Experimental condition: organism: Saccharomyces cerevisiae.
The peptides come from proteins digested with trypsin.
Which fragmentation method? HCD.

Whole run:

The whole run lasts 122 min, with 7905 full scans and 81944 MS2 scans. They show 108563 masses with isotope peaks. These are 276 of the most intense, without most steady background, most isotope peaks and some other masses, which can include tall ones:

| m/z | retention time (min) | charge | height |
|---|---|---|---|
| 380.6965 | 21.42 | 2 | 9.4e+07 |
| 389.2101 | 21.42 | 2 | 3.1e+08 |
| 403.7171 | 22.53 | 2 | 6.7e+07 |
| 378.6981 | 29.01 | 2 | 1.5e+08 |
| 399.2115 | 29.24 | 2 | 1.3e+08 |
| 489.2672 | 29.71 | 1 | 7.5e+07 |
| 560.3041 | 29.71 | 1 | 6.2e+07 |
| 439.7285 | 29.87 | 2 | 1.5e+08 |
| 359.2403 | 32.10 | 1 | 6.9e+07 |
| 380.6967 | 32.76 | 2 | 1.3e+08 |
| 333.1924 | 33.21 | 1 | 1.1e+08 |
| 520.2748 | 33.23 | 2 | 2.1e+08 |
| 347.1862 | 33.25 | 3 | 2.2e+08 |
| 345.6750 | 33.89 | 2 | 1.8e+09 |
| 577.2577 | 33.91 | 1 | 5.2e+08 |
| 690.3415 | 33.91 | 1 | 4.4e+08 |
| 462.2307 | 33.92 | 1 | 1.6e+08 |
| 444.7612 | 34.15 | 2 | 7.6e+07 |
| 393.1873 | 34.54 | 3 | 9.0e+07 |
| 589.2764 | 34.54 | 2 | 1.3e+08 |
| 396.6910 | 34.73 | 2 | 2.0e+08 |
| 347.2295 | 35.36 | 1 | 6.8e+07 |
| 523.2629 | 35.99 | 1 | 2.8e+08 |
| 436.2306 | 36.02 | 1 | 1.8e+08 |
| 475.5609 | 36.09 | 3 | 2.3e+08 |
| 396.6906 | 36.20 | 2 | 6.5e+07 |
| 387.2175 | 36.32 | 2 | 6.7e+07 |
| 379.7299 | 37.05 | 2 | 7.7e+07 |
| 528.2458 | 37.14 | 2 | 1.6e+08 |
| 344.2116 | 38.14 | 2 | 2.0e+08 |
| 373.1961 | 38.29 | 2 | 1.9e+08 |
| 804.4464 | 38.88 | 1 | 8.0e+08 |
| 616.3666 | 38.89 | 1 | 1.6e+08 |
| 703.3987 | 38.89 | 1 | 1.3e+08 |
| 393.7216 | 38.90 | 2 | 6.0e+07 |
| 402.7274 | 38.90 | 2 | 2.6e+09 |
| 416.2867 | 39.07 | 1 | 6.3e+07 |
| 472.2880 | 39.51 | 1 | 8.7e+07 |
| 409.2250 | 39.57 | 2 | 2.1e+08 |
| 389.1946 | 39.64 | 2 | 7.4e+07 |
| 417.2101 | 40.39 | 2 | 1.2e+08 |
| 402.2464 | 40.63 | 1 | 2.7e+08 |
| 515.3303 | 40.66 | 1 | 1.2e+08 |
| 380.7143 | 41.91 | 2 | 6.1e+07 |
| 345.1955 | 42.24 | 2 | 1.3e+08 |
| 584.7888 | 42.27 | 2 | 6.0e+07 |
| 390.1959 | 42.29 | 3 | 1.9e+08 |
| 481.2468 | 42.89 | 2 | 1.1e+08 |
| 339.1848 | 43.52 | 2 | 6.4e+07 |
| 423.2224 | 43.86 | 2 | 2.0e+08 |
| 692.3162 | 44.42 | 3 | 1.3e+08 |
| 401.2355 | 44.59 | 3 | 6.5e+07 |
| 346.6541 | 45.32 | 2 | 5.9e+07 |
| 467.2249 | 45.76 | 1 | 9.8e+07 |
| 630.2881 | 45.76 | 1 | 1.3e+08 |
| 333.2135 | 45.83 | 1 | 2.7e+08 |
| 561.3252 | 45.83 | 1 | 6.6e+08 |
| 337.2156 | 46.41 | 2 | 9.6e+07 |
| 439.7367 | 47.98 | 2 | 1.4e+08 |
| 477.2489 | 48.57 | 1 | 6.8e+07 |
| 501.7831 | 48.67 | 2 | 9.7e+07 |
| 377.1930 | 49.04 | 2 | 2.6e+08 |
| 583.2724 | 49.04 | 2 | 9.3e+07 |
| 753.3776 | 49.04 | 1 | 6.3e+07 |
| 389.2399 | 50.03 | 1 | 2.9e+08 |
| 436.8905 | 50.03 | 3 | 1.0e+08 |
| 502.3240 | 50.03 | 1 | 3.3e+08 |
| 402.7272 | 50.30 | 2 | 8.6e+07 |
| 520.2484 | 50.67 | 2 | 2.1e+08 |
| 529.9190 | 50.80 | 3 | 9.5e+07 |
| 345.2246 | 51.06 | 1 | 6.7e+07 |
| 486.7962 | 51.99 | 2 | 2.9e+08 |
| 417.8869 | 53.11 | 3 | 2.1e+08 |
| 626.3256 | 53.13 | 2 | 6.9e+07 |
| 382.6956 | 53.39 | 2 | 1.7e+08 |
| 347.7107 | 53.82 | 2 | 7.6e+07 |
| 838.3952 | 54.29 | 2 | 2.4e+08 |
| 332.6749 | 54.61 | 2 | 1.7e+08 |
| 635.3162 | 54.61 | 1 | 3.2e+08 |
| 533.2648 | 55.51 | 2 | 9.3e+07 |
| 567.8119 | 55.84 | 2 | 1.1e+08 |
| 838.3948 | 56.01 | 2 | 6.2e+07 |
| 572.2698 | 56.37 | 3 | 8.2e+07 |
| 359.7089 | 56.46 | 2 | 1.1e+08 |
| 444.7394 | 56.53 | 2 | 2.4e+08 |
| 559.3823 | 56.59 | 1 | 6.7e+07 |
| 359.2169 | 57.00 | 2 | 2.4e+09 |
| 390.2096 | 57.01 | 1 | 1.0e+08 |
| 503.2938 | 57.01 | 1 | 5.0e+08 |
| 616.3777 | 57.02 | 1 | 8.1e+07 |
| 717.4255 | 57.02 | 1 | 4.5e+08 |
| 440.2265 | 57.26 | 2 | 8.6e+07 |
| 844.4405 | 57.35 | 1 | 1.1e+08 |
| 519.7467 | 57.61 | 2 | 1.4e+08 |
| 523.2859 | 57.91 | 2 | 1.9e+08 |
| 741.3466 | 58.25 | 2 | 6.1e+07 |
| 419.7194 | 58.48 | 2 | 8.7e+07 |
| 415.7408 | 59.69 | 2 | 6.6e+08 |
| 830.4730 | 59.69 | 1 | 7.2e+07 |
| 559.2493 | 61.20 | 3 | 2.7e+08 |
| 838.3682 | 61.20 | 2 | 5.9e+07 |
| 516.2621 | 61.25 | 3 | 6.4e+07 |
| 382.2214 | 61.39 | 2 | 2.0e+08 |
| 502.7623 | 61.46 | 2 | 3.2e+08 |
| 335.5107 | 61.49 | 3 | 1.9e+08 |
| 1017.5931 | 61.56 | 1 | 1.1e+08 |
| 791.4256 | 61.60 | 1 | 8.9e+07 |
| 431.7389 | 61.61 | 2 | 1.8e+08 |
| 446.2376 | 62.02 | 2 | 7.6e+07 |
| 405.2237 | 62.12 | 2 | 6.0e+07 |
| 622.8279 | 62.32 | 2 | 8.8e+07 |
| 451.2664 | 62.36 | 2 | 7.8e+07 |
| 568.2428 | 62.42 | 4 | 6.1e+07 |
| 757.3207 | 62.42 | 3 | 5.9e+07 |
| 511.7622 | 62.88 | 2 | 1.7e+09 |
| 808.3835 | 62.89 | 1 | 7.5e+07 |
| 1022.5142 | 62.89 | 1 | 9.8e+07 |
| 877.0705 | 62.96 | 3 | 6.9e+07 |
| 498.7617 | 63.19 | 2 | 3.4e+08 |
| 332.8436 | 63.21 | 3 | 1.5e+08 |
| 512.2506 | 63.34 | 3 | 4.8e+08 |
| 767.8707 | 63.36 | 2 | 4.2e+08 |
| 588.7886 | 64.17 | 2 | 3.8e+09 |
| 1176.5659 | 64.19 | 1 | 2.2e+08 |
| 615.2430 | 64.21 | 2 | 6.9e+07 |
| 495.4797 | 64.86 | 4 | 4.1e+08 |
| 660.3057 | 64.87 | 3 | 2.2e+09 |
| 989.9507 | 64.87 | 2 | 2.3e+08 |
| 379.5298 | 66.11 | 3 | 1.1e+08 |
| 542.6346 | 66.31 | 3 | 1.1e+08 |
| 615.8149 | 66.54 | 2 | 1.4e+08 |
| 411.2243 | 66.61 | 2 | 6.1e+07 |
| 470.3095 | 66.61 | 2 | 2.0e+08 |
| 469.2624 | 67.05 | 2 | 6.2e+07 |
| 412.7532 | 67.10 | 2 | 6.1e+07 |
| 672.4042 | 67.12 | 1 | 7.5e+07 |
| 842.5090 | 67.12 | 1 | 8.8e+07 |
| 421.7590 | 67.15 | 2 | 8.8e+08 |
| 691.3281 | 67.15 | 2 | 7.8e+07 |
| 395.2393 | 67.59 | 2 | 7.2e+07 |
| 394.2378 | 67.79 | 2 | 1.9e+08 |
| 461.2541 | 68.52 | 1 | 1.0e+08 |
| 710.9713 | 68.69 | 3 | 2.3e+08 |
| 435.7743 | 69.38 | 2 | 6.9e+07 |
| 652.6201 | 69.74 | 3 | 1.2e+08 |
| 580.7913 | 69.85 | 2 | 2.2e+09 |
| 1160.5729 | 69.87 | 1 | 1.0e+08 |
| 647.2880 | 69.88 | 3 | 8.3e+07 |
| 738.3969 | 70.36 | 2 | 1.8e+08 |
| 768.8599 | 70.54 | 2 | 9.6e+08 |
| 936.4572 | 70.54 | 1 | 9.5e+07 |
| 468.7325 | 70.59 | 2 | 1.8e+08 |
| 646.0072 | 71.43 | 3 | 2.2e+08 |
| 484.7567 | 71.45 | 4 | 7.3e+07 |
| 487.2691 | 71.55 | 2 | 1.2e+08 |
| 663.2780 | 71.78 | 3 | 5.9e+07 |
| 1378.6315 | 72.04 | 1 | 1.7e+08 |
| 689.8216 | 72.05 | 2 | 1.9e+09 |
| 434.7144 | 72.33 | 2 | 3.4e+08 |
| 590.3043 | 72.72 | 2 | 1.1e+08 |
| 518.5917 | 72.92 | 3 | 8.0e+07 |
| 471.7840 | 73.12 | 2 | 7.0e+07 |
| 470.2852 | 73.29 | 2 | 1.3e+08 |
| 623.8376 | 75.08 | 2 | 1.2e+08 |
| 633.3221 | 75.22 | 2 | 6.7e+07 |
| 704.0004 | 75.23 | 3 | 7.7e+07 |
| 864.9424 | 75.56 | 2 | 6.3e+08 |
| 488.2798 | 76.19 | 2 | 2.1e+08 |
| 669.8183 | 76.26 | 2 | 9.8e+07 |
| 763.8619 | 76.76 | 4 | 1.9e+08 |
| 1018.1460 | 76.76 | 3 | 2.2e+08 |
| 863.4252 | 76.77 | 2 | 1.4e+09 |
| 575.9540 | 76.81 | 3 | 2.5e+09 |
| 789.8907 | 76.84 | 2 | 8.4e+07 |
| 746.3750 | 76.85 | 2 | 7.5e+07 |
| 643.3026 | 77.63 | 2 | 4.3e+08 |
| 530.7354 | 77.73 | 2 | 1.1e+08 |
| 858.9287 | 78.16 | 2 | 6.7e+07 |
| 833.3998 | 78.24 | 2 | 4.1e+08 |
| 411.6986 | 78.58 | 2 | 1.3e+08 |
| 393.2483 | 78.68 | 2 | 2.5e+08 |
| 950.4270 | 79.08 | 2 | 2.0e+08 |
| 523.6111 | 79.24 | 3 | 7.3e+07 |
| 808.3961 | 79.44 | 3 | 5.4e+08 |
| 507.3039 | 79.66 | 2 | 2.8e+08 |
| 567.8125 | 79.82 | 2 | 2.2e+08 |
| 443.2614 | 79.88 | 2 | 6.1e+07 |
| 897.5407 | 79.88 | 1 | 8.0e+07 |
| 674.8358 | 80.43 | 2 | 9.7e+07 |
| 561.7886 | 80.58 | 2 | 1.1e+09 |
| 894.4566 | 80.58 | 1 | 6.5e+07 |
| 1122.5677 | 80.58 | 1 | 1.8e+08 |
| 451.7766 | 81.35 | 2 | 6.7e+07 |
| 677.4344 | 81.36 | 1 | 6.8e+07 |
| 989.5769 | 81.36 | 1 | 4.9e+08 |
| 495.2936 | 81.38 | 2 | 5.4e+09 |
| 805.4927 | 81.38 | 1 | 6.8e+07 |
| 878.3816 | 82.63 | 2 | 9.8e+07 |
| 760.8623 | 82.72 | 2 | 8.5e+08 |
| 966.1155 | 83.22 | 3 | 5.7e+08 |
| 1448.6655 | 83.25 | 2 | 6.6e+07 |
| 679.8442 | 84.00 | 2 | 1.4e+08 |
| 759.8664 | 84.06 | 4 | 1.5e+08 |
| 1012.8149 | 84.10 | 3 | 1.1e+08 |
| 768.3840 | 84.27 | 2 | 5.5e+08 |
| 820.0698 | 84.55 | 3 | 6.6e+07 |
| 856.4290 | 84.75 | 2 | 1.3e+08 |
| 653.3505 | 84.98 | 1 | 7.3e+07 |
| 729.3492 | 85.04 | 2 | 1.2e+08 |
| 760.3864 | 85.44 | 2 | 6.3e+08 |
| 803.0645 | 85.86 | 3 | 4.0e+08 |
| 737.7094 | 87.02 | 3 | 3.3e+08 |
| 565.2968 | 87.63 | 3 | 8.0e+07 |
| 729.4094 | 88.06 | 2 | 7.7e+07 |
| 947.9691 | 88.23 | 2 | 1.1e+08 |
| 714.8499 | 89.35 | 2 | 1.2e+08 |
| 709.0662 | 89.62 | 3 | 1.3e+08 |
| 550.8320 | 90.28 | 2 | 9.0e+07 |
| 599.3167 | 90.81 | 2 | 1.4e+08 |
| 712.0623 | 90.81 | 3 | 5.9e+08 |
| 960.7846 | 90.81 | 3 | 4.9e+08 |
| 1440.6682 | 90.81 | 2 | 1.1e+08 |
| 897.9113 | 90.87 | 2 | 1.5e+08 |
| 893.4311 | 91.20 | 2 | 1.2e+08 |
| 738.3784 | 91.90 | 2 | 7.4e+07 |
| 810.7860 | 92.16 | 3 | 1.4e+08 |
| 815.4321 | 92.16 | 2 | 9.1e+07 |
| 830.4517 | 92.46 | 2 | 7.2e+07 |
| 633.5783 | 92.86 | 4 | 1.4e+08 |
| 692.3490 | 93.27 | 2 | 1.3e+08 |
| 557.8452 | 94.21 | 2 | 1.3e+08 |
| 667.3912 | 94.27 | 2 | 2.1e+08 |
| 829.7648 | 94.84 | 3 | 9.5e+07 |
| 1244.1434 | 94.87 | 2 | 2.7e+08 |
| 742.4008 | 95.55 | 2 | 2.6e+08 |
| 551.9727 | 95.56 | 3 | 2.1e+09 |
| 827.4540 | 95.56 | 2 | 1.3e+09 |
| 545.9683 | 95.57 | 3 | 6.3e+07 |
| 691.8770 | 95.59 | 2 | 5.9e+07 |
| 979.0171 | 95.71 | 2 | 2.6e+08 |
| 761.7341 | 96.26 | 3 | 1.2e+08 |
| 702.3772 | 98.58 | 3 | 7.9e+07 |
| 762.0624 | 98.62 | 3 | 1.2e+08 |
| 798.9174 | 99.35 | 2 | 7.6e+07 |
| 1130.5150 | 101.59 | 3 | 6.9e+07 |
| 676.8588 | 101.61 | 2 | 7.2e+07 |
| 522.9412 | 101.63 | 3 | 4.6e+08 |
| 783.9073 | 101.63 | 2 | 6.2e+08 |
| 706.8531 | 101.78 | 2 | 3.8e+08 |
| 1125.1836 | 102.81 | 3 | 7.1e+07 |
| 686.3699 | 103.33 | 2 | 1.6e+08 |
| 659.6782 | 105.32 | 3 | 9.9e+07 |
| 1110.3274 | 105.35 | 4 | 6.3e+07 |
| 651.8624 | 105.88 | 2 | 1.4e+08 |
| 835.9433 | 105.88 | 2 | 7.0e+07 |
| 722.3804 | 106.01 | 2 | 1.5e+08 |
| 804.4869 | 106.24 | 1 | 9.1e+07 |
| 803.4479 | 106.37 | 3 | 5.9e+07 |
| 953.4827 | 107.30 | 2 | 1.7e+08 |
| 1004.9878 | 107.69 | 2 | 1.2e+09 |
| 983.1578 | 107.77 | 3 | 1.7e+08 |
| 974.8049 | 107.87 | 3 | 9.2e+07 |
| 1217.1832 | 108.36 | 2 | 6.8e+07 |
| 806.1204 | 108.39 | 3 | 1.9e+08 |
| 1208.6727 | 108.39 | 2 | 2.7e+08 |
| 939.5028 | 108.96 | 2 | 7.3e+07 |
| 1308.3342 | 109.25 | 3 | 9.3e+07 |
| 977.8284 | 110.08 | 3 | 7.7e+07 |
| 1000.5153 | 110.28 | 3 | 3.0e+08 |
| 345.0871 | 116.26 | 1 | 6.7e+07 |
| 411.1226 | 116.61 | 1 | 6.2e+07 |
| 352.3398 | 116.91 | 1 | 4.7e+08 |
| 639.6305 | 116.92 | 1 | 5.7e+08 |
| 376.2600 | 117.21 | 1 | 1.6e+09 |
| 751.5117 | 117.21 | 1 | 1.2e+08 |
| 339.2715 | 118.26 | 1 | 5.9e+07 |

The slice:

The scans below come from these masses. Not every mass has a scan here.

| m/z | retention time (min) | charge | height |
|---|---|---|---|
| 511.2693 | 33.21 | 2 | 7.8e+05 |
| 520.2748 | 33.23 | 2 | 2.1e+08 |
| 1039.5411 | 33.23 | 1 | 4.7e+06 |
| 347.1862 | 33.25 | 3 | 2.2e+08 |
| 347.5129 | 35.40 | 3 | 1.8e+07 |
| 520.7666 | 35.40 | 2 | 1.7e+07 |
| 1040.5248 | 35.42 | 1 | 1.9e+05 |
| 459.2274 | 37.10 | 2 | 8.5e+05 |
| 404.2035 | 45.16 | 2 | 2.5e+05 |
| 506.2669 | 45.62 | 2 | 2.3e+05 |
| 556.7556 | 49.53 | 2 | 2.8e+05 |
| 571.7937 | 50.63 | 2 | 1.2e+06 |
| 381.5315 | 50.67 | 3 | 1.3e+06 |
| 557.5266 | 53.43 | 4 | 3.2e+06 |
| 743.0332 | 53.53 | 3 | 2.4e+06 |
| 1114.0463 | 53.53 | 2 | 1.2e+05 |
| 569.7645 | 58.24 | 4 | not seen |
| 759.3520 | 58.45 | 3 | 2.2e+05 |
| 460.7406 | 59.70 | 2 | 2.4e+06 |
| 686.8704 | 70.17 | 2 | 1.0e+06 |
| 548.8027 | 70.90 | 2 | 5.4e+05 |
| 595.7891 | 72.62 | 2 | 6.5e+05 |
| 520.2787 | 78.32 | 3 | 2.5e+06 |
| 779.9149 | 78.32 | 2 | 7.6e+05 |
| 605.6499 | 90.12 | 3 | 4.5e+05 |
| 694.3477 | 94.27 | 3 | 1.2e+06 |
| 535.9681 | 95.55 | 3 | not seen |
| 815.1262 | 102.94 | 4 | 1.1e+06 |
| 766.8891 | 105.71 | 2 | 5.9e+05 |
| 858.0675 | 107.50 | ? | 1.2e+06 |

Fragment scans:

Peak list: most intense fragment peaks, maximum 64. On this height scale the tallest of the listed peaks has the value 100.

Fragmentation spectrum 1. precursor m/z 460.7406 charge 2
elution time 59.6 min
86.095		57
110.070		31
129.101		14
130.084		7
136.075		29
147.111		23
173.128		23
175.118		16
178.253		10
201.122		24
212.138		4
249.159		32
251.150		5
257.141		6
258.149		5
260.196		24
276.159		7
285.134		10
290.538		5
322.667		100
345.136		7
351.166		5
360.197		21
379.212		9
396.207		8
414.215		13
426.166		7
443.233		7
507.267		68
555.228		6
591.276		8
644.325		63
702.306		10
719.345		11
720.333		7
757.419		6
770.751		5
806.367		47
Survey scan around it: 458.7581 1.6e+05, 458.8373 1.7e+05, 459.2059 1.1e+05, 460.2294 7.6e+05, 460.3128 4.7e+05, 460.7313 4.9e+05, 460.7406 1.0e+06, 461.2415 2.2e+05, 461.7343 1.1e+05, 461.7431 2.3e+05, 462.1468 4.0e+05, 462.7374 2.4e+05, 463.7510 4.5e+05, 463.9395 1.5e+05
First choice: YIHFANR, probability 0.99
Explained peaks: 322.667 (y5 2+), 507.267 (y4), 644.325 (y5), 86.095 (immonium L/I), 249.159 (a2), 110.070 (immonium H), 136.075 (immonium Y), 360.197 (y3), 175.118 (y1), 414.215 (b3), 285.134 (HF internal), 379.212 (y6 2+), 396.207 (b3-H2O), 757.419 (y6), 257.141 (HF-CO internal), 251.150 (IH internal)

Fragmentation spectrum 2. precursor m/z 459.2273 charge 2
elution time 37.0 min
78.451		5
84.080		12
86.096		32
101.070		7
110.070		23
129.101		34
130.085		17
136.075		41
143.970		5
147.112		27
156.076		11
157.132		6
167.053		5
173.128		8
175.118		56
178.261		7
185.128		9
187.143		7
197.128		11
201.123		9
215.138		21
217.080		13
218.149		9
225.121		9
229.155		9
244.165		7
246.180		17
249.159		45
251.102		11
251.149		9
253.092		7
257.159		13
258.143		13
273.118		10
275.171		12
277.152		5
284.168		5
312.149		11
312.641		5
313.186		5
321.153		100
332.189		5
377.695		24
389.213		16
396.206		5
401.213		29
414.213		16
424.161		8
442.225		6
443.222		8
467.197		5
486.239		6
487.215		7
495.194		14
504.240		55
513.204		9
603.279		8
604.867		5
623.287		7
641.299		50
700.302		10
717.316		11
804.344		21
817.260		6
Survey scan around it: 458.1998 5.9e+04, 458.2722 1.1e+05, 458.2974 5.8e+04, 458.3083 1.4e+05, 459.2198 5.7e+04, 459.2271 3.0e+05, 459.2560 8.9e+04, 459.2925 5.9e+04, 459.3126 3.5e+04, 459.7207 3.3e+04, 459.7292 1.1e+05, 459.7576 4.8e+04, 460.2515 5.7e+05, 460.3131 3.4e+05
First choice: YLHN[Deamidated]GNAK, probability 0.98
Explained peaks: 321.153 (y6 2+), 504.240 (y5), 641.299 (y6), 249.159 (a2), 136.075 (immonium Y), 129.101 (y1-H2O), 86.096 (immonium L/I), 147.112 (y1), 377.695 (y7 2+), 110.070 (immonium H), 130.085 (y1-NH3), 414.213 (b3), 389.213 (y4), 84.080 (immonium K-NH3), 700.302 (b6), 251.149 (LH internal), 218.149 (y2), 201.123 (y2-NH3), 487.215 (y5-NH3), 253.092 (HN[Deamidated] internal), 396.206 (b3-H2O), 277.152 (b2), 332.189 (y3), 312.641 (y6-NH3 2+)

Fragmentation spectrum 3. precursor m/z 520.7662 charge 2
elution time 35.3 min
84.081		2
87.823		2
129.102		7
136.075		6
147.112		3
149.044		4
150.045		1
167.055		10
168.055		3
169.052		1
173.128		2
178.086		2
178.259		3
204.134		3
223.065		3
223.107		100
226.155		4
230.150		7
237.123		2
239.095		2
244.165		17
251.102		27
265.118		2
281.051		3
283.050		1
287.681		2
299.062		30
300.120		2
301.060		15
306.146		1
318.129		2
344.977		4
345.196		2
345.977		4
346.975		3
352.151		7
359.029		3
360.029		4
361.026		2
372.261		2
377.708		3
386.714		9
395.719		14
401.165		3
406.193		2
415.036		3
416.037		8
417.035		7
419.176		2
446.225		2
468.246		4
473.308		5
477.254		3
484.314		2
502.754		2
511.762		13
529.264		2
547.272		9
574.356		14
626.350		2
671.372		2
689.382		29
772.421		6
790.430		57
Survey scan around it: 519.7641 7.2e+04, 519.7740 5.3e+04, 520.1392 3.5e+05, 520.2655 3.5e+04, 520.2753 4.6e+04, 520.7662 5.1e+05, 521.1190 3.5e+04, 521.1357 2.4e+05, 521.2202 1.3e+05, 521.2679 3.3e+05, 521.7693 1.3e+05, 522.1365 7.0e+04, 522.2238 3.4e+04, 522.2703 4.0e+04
First choice: SYTN[Deamidated]TTKPK, probability 0.99
Explained peaks: 223.107 (a2), 790.430 (y7), 689.382 (y6), 251.102 (b2), 244.165 (y2), 574.356 (y5), 395.719 (y7 2+), 511.762 (precursor-H2O 2+), 386.714 (y7-H2O 2+), 230.150 (TK internal), 129.102 (y1-H2O), 352.151 (b3), 136.075 (immonium Y), 772.421 (y7-H2O), 473.308 (y4), 468.246 (y8-H2O 2+), 226.155 (y2-H2O), 147.112 (y1), 477.254 (y8 2+), 318.129 (TN[Deamidated]T internal), 446.225 (N[Deamidated]TTK internal), 372.261 (y3), 345.196 (y6 2+), 671.372 (y6-H2O), 300.120 (TN[Deamidated]T-H2O internal), 419.176 (TN[Deamidated]TT internal), 84.081 (immonium K-NH3), 287.681 (y5 2+), 237.123 (YT-CO internal), 265.118 (YT internal)

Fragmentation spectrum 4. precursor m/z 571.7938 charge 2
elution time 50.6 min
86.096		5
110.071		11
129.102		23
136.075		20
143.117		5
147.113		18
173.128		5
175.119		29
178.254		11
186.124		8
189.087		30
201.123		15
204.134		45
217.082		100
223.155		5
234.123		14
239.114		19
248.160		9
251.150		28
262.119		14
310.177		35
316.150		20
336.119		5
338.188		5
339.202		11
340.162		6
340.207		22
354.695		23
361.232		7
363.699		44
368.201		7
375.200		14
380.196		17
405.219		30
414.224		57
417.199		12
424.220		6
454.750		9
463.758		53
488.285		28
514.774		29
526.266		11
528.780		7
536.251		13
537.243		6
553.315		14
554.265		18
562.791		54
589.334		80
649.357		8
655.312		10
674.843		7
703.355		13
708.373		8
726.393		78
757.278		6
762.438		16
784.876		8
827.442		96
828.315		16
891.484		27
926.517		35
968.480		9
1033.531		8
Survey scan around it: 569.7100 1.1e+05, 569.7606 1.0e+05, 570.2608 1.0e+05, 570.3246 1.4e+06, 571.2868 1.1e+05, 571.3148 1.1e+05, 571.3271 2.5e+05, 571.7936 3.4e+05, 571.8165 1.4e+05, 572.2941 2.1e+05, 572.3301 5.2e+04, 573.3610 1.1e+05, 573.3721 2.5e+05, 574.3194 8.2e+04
First choice: SEVTHTLAER, probability 0.99
Explained peaks: 217.082 (b2), 827.442 (y7), 589.334 (y5), 726.393 (y6), 414.224 (y7 2+), 562.791 (precursor-H2O 2+), 463.758 (y8 2+), 363.699 (y6 2+), 926.517 (y8), 405.219 (y7-H2O 2+), 189.087 (a2), 175.119 (y1), 488.285 (y4), 354.695 (y6-H2O 2+), 316.150 (b3), 239.114 (TH internal), 554.265 (b5), 201.123 (VT internal), 375.200 (y3), 536.251 (b5-H2O), 417.199 (b4), 110.071 (immonium H), 526.266 (a5), 655.312 (b6), 968.480 (b9), 454.750 (y8-H2O 2+), 708.373 (y6-H2O), 340.162 (THT internal), 173.128 (VT-CO internal), 86.096 (immonium L/I)

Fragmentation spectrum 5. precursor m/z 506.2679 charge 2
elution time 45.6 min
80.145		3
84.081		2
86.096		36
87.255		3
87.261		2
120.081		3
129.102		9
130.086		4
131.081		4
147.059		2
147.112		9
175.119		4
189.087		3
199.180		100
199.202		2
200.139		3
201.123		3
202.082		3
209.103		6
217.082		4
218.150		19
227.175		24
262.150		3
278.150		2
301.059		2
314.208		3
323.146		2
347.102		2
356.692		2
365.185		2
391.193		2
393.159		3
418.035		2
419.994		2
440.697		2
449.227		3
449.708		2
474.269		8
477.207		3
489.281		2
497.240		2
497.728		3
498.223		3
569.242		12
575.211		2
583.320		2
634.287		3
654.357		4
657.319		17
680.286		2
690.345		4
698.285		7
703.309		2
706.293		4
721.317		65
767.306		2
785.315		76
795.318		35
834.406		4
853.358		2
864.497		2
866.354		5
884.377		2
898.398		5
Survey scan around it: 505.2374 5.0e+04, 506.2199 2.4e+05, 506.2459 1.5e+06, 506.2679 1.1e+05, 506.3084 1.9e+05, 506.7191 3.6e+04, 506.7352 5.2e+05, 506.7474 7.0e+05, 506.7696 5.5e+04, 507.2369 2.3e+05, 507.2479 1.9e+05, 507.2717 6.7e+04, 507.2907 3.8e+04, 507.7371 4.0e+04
First choice: M[Oxidation]PIAHGIEK, probability 0.90
Explained peaks: 86.096 (immonium L/I), 129.102 (y1-H2O), 147.112 (y1), 474.269 (precursor-CH4SO 2+), 130.086 (y1-NH3), 654.357 (y6), 84.081 (immonium K-NH3), 864.497 (y8), 583.320 (y5)

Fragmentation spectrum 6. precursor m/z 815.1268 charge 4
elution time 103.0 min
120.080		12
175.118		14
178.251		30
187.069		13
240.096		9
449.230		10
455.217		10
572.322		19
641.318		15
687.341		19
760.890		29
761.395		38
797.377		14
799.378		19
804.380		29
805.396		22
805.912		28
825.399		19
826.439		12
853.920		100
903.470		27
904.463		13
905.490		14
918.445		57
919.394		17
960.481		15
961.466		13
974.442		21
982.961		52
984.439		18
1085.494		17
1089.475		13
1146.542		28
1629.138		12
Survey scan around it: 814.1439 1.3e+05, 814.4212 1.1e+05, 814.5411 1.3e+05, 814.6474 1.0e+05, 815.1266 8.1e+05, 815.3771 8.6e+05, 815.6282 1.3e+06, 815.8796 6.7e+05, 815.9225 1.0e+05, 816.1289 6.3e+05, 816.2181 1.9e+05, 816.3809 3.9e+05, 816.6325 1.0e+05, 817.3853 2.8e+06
First choice: AFVHWYVGEGM[Oxidation]EEGEFTEAREDLAALER, probability 0.90
Explained peaks: 853.920 (y15 2+), 918.445 (y16 2+), 982.961 (y17 2+), 761.395 (y13 2+ isotope), 760.890 (y13 2+), 804.380 (b6), 1146.542 (b10), 974.442 (y17-NH3 2+), 687.341 (y12 2+), 825.399 (y14 2+), 960.481 (b8), 641.318 (b5), 175.118 (y1), 120.080 (immonium F)

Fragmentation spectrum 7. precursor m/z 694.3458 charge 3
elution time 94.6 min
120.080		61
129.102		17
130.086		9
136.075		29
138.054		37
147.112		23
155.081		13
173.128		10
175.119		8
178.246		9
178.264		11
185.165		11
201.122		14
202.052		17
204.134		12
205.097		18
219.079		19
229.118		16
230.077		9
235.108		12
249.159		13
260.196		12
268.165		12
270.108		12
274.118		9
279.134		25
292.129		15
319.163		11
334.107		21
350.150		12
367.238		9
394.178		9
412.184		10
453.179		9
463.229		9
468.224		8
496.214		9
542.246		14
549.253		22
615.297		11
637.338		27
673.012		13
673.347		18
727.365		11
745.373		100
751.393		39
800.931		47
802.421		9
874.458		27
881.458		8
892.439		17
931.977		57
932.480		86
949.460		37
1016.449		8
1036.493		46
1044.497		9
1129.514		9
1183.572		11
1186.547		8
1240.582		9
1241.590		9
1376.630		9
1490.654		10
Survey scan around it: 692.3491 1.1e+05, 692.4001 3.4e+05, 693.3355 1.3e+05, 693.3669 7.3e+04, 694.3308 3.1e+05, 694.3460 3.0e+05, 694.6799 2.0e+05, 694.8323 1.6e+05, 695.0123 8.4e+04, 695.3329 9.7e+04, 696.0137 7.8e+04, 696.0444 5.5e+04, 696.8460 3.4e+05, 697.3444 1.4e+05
First choice: AM[Oxidation]DFVLDDRTDEGLNLLK, probability 0.90
Explained peaks: 932.480 (y16 2+ isotope), 120.080 (immonium F), 931.977 (y16 2+), 800.931 (y14 2+), 751.393 (y13 2+), 874.458 (y15 2+), 637.338 (y11 2+), 147.112 (y1), 334.107 (b3), 219.079 (b2), 673.347 (precursor-CH4SO 3+ isotope), 129.102 (y1-H2O), 155.081 (b2-CH4SO), 673.012 (precursor-CH4SO 3+), 260.196 (y2), 270.108 (b3-CH4SO), 130.086 (y1-NH3)

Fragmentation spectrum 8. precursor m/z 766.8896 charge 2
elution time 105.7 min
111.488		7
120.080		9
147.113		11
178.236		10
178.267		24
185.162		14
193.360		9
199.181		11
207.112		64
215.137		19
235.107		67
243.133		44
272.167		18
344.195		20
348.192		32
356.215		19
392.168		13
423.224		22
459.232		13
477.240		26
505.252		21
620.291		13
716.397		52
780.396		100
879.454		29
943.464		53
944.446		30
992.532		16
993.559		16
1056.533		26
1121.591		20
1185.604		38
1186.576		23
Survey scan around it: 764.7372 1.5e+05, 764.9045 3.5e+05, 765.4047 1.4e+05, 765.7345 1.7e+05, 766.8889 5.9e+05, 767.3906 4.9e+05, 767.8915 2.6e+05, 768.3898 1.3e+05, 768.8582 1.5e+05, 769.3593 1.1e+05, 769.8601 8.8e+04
First choice: SFIELYPM[Oxidation]FLEK, probability 0.98
Explained peaks: 780.396 (y6), 235.107 (b2), 207.112 (a2), 943.464 (y7), 716.397 (y6-CH4SO), 243.133 (IE internal), 1185.604 (y9), 348.192 (b3), 477.240 (b4), 1056.533 (y8), 505.252 (PM[Oxidation]FL internal), 1121.591 (y9-CH4SO), 215.137 (IE-CO internal), 459.232 (b4-H2O), 147.113 (y1), 120.080 (immonium F)

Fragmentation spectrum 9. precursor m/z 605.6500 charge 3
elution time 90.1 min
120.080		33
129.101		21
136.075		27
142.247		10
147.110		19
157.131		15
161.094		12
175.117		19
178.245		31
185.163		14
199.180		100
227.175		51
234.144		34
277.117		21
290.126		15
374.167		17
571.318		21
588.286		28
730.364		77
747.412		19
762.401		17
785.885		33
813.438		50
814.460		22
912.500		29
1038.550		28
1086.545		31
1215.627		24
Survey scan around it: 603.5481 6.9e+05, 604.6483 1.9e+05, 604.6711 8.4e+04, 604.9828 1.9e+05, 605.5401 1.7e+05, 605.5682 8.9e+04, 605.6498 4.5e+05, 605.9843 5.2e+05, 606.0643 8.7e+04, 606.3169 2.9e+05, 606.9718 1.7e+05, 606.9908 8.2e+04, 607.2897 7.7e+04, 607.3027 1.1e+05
First choice: IIEPFEC[+71.0371]VEISHISK, probability 0.90
Explained peaks: 199.180 (a2), 730.364 (y12 2+), 227.175 (b2), 813.438 (y7), 234.144 (y2), 120.080 (immonium F), 785.885 (y13-H2O 2+), 1086.545 (y9), 912.500 (y8), 1215.627 (y10), 277.117 (FE internal), 571.318 (y5), 129.101 (y1-H2O), 147.110 (y1), 374.167 (EPF internal)

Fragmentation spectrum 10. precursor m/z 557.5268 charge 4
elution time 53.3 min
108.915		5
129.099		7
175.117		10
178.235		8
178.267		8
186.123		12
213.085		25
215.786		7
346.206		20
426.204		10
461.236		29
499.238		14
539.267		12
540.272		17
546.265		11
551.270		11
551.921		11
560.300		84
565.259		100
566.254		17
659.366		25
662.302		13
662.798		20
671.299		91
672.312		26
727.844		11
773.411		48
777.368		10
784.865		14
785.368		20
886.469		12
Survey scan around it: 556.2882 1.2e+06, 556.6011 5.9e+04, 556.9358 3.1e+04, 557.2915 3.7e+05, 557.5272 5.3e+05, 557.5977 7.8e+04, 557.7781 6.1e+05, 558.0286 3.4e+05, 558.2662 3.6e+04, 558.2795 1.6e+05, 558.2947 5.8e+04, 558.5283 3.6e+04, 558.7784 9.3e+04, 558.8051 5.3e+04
First choice: SAHHIHSASSNPDINVVDAQK, probability 0.90
Explained peaks: 565.259 (b11 2+), 671.299 (b13 2+), 560.300 (y5), 773.411 (y7), 461.236 (y4), 659.366 (y6), 213.085 (PD internal), 346.206 (y3), 785.368 (b15 2+ isotope), 662.798 (b13-NH3 2+), 784.865 (b15 2+), 499.238 (b10-H2O 2+), 662.302 (b13-H2O 2+), 727.844 (b14 2+)

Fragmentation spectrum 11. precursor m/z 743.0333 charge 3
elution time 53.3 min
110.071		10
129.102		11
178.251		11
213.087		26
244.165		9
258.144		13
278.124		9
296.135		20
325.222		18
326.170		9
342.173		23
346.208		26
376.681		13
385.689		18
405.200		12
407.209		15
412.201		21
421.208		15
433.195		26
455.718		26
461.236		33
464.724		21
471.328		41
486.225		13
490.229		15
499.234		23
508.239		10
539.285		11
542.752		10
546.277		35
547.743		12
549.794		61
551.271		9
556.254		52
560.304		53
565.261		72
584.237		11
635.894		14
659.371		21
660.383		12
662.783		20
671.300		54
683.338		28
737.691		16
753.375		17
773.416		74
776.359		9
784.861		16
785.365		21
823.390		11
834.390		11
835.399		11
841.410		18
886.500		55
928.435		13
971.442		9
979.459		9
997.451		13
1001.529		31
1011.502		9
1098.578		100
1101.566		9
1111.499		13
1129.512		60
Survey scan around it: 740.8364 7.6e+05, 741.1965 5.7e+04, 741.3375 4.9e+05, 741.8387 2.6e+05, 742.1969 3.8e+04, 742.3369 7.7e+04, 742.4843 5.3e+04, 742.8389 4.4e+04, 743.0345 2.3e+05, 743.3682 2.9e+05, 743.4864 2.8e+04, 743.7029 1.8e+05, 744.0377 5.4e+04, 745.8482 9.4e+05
Same neutral mass as scan 10, at another charge and at about the same time. Shared peaks include that scan's b11 2+, b13 2+, b15 2+, y3, y4, y5, y6 and y7.
First choice: SAHHIHSASSNPDINVVDAQK, probability 0.99
Explained peaks: 1098.578 (y10), 773.416 (y7), 565.261 (b11 2+), 549.794 (y10 2+), 1129.512 (b11), 886.500 (y8), 671.300 (b13 2+), 560.304 (y5), 556.254 (b11-H2O 2+), 546.277 (b5), 461.236 (y4), 1001.529 (y9), 683.338 (b6), 455.718 (b9-H2O 2+), 433.195 (b4), 346.208 (y3), 213.087 (PD internal), 499.234 (b10-H2O 2+), 342.173 (b6 2+), 785.365 (b15 2+ isotope), 464.724 (b9 2+), 412.201 (b8-H2O 2+), 659.371 (y6), 662.783 (b13-NH3 2+), 296.135 (b3), 385.689 (b7 2+), 841.410 (b8), 784.861 (b15 2+), 421.208 (b8 2+), 928.435 (b9), 376.681 (b7-H2O 2+), 258.144 (y2-NH3), 1111.499 (b11-H2O), 997.451 (b10-H2O), 405.200 (a4), 834.390 (b16 2+), 539.285 (PDINV internal), 129.102 (y1-H2O), 823.390 (b8-H2O), 110.071 (immonium H), 508.239 (b10 2+), 776.359 (b15-NH3 2+), 278.124 (b3-H2O), 326.170 (PDI internal)

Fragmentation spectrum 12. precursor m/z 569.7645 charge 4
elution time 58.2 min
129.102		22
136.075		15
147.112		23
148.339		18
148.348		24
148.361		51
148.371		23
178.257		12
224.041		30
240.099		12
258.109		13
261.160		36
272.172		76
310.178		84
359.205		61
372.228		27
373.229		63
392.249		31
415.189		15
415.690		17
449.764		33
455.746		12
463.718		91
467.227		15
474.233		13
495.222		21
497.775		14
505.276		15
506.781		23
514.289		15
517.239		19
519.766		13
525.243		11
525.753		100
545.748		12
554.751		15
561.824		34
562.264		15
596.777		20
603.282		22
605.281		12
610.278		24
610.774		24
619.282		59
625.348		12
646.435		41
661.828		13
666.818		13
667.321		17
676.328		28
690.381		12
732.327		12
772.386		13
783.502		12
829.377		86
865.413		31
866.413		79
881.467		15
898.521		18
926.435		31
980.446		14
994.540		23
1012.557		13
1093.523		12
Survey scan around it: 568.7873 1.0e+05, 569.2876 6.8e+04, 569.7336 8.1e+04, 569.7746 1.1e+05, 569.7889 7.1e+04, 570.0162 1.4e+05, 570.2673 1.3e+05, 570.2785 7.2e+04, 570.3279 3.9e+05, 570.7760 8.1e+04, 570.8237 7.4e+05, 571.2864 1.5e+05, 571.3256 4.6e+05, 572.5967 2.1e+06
First choice: EQDKGHIGDQELPPEEDPSR, probability 0.99
Explained peaks: 463.718 (y8 2+), 829.377 (y7), 359.205 (y3), 619.282 (b11 2+), 926.435 (y8), 865.413 (b8), 610.774 (b11-NH3 2+), 610.278 (b11-H2O 2+), 603.282 (y5), 667.321 (b12-NH3 2+), 415.189 (y7 2+), 554.751 (b10 2+), 980.446 (b9), 474.233 (y4), 666.818 (b12-H2O 2+), 258.109 (b2), 240.099 (b2-H2O), 732.327 (y6), 545.748 (b10-H2O 2+)

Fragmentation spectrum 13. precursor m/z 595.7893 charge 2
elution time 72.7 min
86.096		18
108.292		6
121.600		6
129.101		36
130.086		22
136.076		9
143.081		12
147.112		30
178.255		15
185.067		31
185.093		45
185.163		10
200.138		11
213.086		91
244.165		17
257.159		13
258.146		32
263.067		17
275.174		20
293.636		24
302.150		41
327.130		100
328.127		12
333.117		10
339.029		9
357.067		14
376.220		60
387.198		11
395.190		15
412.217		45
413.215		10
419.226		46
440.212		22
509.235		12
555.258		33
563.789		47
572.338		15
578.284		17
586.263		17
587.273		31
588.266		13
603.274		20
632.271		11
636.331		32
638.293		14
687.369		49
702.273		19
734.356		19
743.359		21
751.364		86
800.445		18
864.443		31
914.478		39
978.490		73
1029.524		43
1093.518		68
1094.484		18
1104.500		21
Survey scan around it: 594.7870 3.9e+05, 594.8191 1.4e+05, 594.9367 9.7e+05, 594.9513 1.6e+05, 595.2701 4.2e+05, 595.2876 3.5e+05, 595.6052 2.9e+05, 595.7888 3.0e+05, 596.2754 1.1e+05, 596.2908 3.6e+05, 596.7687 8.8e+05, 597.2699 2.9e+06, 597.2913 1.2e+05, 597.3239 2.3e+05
First choice: PDNIDM[Oxidation]ITQK, probability 0.99
Explained peaks: 327.130 (b3), 213.086 (b2), 751.364 (y6), 978.490 (y8), 1093.518 (y9), 376.220 (y3), 687.369 (y6-CH4SO), 563.789 (precursor-CH4SO 2+), 185.093 (a2), 412.217 (a4), 1029.524 (y9-CH4SO), 129.101 (y1-H2O), 636.331 (y5), 258.146 (y2-NH3), 864.443 (y7), 587.273 (precursor-NH3 2+), 147.112 (y1), 130.086 (y1-NH3), 440.212 (b4), 275.174 (y2), 702.273 (b6), 86.096 (immonium L/I), 800.445 (y7-CH4SO), 263.067 (DM[Oxidation] internal), 572.338 (y5-CH4SO), 257.159 (y2-H2O)

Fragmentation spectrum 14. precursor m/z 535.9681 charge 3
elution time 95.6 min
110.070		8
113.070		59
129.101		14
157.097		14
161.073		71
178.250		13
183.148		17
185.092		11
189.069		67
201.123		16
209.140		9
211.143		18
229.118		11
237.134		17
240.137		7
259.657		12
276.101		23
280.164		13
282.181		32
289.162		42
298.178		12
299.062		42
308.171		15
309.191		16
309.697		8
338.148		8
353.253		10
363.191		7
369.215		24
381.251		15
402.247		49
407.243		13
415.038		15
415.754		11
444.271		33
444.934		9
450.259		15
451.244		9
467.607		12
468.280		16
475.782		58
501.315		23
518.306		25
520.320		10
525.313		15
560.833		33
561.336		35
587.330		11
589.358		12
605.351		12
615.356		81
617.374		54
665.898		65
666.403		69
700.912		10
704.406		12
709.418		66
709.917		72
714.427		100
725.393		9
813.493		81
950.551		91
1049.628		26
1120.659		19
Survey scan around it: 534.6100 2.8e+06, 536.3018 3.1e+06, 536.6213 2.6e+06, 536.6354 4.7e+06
First choice: GMSPLAVHVVNVLGGR, probability 0.99
Explained peaks: 714.427 (y7), 950.551 (y9), 615.356 (y6), 813.493 (y8), 709.917 (y14 2+ isotope), 161.073 (a2), 666.403 (y13 2+ isotope), 189.069 (b2), 709.418 (y14 2+), 665.898 (y13 2+), 475.782 (y9 2+), 617.374 (y12 2+), 402.247 (y4), 289.162 (y3), 561.336 (y11 2+ isotope), 444.271 (y13 3+), 560.833 (y11 2+), 282.181 (PLA internal), 1049.628 (y10), 518.306 (PLAVH internal), 369.215 (SPLA internal), 276.101 (b3), 501.315 (y5), 1120.659 (y11), 211.143 (PL internal), 183.148 (PL-CO internal), 237.134 (VH internal), 381.251 (PLAV internal), 525.313 (y10 2+), 308.171 (AVH internal), 157.097 (SP-CO internal), 280.164 (SPL-H2O internal), 298.178 (SPL internal), 185.092 (SP internal), 209.140 (VH-CO internal), 110.070 (immonium H)

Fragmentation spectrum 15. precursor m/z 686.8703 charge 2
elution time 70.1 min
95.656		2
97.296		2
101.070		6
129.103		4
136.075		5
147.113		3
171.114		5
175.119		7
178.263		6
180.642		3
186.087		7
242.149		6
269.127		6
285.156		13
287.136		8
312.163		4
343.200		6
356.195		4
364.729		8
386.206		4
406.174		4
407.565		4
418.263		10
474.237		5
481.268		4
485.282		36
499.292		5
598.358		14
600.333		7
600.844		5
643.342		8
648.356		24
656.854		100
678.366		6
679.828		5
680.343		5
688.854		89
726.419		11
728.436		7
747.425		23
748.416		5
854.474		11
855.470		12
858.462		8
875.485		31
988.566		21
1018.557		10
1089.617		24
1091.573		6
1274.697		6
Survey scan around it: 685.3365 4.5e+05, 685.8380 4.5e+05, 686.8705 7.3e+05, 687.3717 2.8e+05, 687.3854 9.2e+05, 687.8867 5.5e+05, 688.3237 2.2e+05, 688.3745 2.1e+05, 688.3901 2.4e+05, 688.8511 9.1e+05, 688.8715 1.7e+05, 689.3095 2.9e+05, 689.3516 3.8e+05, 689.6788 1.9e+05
First choice: LGANYQQLPVNR, probability 0.99
Explained peaks: 485.282 (y4), 598.358 (y5), 855.470 (y7 isotope), 854.474 (y7), 726.419 (y6), 175.119 (y1), 101.070 (immonium Q), 678.366 (precursor-NH3 2+), 242.149 (b3), 136.075 (immonium Y), 171.114 (b2), 356.195 (b4)

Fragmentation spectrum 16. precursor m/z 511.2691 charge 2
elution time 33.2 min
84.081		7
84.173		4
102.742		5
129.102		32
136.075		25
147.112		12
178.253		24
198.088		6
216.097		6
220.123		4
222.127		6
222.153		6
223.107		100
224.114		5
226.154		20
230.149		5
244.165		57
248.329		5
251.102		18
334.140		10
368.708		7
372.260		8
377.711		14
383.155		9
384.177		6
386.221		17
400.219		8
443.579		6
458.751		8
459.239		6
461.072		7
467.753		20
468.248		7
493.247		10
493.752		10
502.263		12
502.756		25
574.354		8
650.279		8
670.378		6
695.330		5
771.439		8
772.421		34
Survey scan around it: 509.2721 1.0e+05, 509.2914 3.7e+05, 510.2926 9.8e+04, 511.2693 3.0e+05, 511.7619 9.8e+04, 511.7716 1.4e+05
Relative to scan 3, this peptide measures about 18.99 Da lighter. Recurring here: scan 3's b2, y1, y2, y3 and y5. Moved by the same mass, divided by the ion's charge: that scan's y7 to 771.439, y7 2+ to 386.221, y8 2+ to 467.753.
First choice: SYT[Dehydrated]NTTKPK, probability 0.55; else SYTNT[Dehydrated]TKPK, probability 0.15; else SYTNTT[Dehydrated]KPK, probability 0.15; else other, probability 0.15
The peaks do not settle the modification site.
Explained peaks (top candidate): 223.107 (a2), 244.165 (y2), 129.102 (y1-H2O), 502.756 (precursor-NH3 2+), 136.075 (immonium Y), 226.154 (y2-H2O), 467.753 (y8 2+), 251.102 (b2), 386.221 (y7 2+), 377.711 (y7-NH3 2+), 147.112 (y1), 502.263 (precursor-H2O 2+), 334.140 (b3), 372.260 (y3), 650.279 (b6), 771.439 (y7), 574.354 (y5), 458.751 (y8-H2O 2+), 84.081 (immonium K-NH3), 198.088 (T[Dehydrated]N internal), 459.239 (y8-NH3 2+), 216.097 (NT internal), 230.149 (TK internal)

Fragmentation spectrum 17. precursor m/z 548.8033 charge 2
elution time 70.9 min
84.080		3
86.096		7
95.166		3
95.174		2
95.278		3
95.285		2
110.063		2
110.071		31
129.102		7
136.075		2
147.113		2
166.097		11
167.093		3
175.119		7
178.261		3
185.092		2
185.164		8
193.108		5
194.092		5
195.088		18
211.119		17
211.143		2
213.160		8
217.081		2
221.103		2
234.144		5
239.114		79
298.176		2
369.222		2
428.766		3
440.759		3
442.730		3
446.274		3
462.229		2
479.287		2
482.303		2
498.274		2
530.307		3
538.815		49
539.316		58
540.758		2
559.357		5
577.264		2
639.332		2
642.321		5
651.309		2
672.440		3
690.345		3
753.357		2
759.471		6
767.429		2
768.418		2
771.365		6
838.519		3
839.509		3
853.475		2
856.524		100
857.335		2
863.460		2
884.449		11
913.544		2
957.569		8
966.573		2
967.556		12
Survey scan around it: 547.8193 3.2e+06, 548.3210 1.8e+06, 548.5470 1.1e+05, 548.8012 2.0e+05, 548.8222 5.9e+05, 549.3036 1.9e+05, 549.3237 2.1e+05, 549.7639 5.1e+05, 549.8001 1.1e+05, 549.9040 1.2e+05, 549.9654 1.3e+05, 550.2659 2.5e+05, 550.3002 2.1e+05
First choice: VLIEGHVDSK, probability 0.70; else other, probability 0.30
Explained peaks: 110.071 (immonium H), 884.449 (y8), 185.164 (a2), 213.160 (b2), 86.096 (immonium L/I), 129.102 (y1-H2O), 771.365 (y7), 642.321 (y6), 234.144 (y2), 442.730 (y8 2+), 84.080 (immonium K-NH3), 863.460 (b8), 147.113 (y1), 753.357 (y7-H2O)

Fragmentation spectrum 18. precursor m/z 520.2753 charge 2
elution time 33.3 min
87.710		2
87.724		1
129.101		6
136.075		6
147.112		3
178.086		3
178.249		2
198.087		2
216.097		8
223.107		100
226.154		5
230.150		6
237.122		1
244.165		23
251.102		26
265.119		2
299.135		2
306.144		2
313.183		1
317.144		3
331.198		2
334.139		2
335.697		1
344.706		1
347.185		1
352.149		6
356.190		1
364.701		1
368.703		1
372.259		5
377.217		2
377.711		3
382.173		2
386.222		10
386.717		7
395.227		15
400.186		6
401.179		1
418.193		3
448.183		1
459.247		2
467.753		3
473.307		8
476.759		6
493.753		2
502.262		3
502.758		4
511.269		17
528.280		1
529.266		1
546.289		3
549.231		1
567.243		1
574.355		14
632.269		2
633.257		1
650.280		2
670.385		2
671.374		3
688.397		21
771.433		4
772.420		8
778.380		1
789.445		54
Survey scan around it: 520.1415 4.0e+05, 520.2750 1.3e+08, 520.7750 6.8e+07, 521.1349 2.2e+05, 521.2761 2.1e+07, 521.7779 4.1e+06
Compared with scan 3, the neutral mass is about 0.98 Da lighter. Shared peaks include scan 3's b2, b3, y1, y2, y3, y4 and y5. Moved by the same mass, divided by the ion's charge: that scan's y6 to 688.397, y6 2+ to 344.706, y7 to 789.445, y7 2+ to 395.227, y8 2+ to 476.759.
First choice: SYTNTTKPK, probability 0.99
Explained peaks: 223.107 (a2), 789.445 (y7), 251.102 (b2), 244.165 (y2), 688.397 (y6), 511.269 (precursor-H2O 2+), 395.227 (y7 2+), 574.355 (y5), 386.222 (y7-H2O 2+), 772.420 (y7-NH3), 216.097 (TN internal), 473.307 (y4), 386.717 (y7-NH3 2+), 129.101 (y1-H2O), 476.759 (y8 2+), 136.075 (immonium Y), 230.150 (TK internal), 352.149 (b3), 372.259 (y3), 226.154 (y2-H2O), 771.433 (y7-H2O), 418.193 (TNTT internal), 467.753 (y8-H2O 2+), 317.144 (TNT internal), 671.374 (y6-NH3), 147.112 (y1), 334.139 (b3-H2O), 331.198 (TTK internal), 265.119 (YT internal), 299.135 (TNT-H2O internal), 650.280 (b6-H2O), 670.385 (y6-H2O), 198.087 (TN-H2O internal), 335.697 (y6-H2O 2+), 237.122 (YT-CO internal), 567.243 (b5), 549.231 (b5-H2O), 344.706 (y6 2+), 448.183 (b4-H2O)

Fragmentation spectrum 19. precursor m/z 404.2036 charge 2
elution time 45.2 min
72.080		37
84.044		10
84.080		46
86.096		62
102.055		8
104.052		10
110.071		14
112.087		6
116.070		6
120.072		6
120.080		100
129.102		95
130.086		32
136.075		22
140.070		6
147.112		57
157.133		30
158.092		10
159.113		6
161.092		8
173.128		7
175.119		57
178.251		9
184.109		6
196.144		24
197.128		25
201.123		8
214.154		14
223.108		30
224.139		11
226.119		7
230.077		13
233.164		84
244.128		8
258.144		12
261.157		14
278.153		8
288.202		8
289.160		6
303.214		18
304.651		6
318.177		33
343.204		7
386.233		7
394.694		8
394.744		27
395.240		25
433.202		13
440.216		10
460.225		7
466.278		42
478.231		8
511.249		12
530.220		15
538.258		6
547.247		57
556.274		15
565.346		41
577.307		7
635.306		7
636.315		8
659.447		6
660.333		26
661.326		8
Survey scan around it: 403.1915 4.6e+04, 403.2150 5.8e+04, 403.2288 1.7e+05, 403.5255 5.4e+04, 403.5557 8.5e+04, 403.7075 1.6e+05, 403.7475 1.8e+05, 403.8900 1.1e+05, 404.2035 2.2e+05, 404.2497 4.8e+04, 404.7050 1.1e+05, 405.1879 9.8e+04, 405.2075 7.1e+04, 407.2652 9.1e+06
First choice: FINDGNK, probability 0.99
Explained peaks: 120.080 (immonium F), 129.102 (y1-H2O), 233.164 (a2), 86.096 (immonium L/I), 547.247 (b5), 147.112 (y1), 84.080 (immonium K-NH3), 318.177 (y3), 130.086 (y1-NH3), 660.333 (y6), 530.220 (b5-NH3), 261.157 (b2), 433.202 (y4), 244.128 (y2-NH3)

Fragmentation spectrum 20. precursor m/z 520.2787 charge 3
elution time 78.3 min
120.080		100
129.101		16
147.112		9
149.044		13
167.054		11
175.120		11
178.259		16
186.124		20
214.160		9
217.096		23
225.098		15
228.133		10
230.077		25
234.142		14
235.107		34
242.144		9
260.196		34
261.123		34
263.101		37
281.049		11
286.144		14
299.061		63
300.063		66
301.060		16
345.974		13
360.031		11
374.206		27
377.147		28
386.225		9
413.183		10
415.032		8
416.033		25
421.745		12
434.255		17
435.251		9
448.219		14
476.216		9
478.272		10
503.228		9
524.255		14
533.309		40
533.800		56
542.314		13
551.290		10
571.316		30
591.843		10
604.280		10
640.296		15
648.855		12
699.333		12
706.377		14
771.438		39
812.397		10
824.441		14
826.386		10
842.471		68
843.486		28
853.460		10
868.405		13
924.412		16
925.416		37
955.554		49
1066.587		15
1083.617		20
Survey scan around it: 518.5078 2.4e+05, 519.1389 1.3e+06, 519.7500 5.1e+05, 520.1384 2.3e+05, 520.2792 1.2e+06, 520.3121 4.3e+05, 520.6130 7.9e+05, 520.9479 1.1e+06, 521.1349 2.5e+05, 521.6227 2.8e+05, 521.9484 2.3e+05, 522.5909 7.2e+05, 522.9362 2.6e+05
First choice: FDNVQLASLHSISK, probability 0.99
Explained peaks: 120.080 (immonium F), 842.471 (y8), 533.800 (y10-NH3 2+), 955.554 (y9), 533.309 (y10-H2O 2+), 771.438 (y7), 263.101 (b2), 235.107 (a2), 571.316 (y5), 377.147 (b3), 230.077 (DN internal), 1083.617 (y10), 434.255 (y4), 129.101 (y1-H2O), 225.098 (HS internal), 1066.587 (y10-NH3), 448.219 (a4), 706.377 (y13 2+), 234.142 (y2), 542.314 (y10 2+), 699.333 (b6-H2O), 648.855 (y12 2+), 421.745 (y8 2+), 228.133 (VQ internal), 591.843 (y11 2+), 604.280 (b5), 147.112 (y1), 476.216 (b4), 386.225 (y7 2+)

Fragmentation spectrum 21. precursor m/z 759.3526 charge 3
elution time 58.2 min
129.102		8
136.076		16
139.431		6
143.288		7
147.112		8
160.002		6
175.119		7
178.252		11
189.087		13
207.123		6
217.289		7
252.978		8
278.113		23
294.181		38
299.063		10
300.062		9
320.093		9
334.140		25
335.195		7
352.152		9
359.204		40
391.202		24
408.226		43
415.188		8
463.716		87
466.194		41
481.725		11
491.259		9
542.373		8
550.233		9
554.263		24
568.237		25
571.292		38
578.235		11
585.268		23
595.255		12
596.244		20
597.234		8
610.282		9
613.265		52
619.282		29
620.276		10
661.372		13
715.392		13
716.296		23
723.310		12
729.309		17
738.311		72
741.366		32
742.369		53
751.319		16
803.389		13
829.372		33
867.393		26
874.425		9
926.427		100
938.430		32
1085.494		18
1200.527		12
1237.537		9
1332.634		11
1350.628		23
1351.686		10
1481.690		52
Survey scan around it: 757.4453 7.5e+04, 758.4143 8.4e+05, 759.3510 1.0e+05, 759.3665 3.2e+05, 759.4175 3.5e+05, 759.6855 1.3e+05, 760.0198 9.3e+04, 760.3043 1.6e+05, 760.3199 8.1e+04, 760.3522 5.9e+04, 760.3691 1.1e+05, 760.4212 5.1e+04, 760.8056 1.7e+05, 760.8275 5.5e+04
Same neutral mass as scan 12, at another charge and at about the same time. Shared peaks include scan 12's b11 2+, y3, y7, y7 2+, y8 and y8 2+.
First choice: EQDKGHIGDQELPPEEDPSR, probability 0.90
Explained peaks: 926.427 (y8), 463.716 (y8 2+), 359.204 (y3), 829.372 (y7), 619.282 (b11 2+), 585.268 (y5-H2O), 1350.628 (b12), 1332.634 (b12-H2O), 481.725 (b9-H2O 2+), 1237.537 (b11), 415.188 (y7 2+), 175.119 (y1)

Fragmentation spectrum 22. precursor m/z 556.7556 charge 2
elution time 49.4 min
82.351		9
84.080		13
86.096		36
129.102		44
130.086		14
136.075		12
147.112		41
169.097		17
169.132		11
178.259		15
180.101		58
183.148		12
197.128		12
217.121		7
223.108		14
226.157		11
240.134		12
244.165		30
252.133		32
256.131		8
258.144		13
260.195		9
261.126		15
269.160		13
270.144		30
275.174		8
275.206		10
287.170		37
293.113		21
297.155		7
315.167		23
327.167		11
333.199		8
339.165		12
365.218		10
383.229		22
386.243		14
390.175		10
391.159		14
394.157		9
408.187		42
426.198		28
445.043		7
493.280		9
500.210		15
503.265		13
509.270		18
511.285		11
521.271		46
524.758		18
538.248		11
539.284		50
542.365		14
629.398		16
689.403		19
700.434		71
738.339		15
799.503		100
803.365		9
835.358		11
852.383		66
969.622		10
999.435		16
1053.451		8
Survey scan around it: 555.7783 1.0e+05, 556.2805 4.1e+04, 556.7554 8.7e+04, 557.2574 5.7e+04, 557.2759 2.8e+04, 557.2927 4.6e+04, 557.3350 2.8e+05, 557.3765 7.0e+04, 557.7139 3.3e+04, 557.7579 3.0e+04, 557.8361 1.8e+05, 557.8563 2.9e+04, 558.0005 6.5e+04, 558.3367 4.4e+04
First choice: LM[Oxidation]NNDSFQK, probability 0.99
Explained peaks: 852.383 (y7), 129.102 (y1-H2O), 147.112 (y1), 86.096 (immonium L/I), 524.758 (precursor-CH4SO 2+), 509.270 (y4), 261.126 (b2), 738.339 (y6), 500.210 (y8 2+), 130.086 (y1-NH3), 258.144 (y2-NH3), 84.080 (immonium K-NH3), 197.128 (b2-CH4SO), 835.358 (y7-NH3), 275.174 (y2)
Likely interfering peptide: GSGIVASPAVKK [z=2] - 275.206 (y2), 315.167 (b4), 542.365 (y5), 629.398 (y6), 700.434 (y7), 799.503 (y8)

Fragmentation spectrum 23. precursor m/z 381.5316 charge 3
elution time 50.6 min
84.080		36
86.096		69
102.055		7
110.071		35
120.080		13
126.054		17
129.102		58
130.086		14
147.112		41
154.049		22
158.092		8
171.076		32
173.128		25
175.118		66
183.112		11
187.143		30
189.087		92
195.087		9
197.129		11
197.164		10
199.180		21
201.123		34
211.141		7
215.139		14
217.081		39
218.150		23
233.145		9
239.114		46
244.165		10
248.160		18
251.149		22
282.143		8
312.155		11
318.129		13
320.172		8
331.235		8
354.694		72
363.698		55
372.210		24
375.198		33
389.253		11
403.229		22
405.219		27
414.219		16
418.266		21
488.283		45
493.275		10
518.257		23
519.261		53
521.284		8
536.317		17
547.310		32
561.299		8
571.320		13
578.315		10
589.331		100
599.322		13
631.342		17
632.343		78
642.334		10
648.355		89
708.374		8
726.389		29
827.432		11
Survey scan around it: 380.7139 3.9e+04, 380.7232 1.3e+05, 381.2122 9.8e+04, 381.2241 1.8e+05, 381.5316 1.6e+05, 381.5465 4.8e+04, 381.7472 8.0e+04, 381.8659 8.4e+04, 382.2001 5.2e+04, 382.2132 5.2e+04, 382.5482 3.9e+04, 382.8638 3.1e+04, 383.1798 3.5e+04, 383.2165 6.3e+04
The same neutral mass as scan 4, at another charge and at about the same time. Recurring here: that scan's y1, y3, y4, y5, y6, y6 2+, y7 and y7 2+.
First choice: SEVTHTLAER, probability 0.99
Explained peaks: 589.331 (y5), 189.087 (a2), 354.694 (y6-H2O 2+), 86.096 (immonium L/I), 175.118 (y1), 363.698 (y6 2+), 239.114 (TH internal), 488.283 (y4), 217.081 (b2), 110.071 (immonium H), 201.123 (VT internal), 375.198 (y3), 187.143 (TL-CO internal), 726.389 (y6), 405.219 (y7-H2O 2+), 173.128 (VT-CO internal), 414.219 (y7 2+), 215.139 (TL internal), 571.320 (y5-H2O), 827.432 (y7), 197.129 (TL-H2O internal), 183.112 (VT-H2O internal), 158.092 (y1-NH3), 708.374 (y6-H2O), 102.055 (immonium E)

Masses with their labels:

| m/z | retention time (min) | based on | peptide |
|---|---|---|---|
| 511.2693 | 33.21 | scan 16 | SYT[Dehydrated]NTTKPK (site uncertain) |
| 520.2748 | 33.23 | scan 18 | SYTNTTKPK |
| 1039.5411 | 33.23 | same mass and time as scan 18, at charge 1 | SYTNTTKPK |
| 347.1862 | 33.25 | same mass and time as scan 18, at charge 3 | SYTNTTKPK |
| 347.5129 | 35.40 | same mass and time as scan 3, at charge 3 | SYTN[Deamidated]TTKPK |
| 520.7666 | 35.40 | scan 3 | SYTN[Deamidated]TTKPK |
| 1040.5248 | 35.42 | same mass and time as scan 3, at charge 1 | SYTN[Deamidated]TTKPK |
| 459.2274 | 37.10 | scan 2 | YLHN[Deamidated]GNAK |
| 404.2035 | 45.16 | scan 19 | FINDGNK |
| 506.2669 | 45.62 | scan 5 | M[Oxidation]PIAHGIEK |
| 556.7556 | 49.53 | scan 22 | LM[Oxidation]NNDSFQK |
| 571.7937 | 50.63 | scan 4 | SEVTHTLAER |
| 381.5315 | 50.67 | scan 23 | SEVTHTLAER |
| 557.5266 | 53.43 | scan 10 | SAHHIHSASSNPDINVVDAQK |
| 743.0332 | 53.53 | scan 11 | SAHHIHSASSNPDINVVDAQK |
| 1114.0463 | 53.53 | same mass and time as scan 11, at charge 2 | SAHHIHSASSNPDINVVDAQK |
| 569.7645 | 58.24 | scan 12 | EQDKGHIGDQELPPEEDPSR |
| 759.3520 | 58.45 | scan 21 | EQDKGHIGDQELPPEEDPSR |
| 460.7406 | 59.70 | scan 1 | YIHFANR |
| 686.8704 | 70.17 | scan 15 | LGANYQQLPVNR |
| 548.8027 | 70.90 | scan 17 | VLIEGHVDSK (uncertain) |
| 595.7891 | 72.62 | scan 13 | PDNIDM[Oxidation]ITQK |
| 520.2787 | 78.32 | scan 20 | FDNVQLASLHSISK |
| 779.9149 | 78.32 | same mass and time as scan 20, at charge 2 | FDNVQLASLHSISK |
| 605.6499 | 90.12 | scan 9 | IIEPFEC[+71.0371]VEISHISK |
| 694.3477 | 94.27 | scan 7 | AM[Oxidation]DFVLDDRTDEGLNLLK |
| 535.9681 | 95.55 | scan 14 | GMSPLAVHVVNVLGGR |
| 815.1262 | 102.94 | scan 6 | AFVHWYVGEGM[Oxidation]EEGEFTEAREDLAALER |
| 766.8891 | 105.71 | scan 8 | SFIELYPM[Oxidation]FLEK |
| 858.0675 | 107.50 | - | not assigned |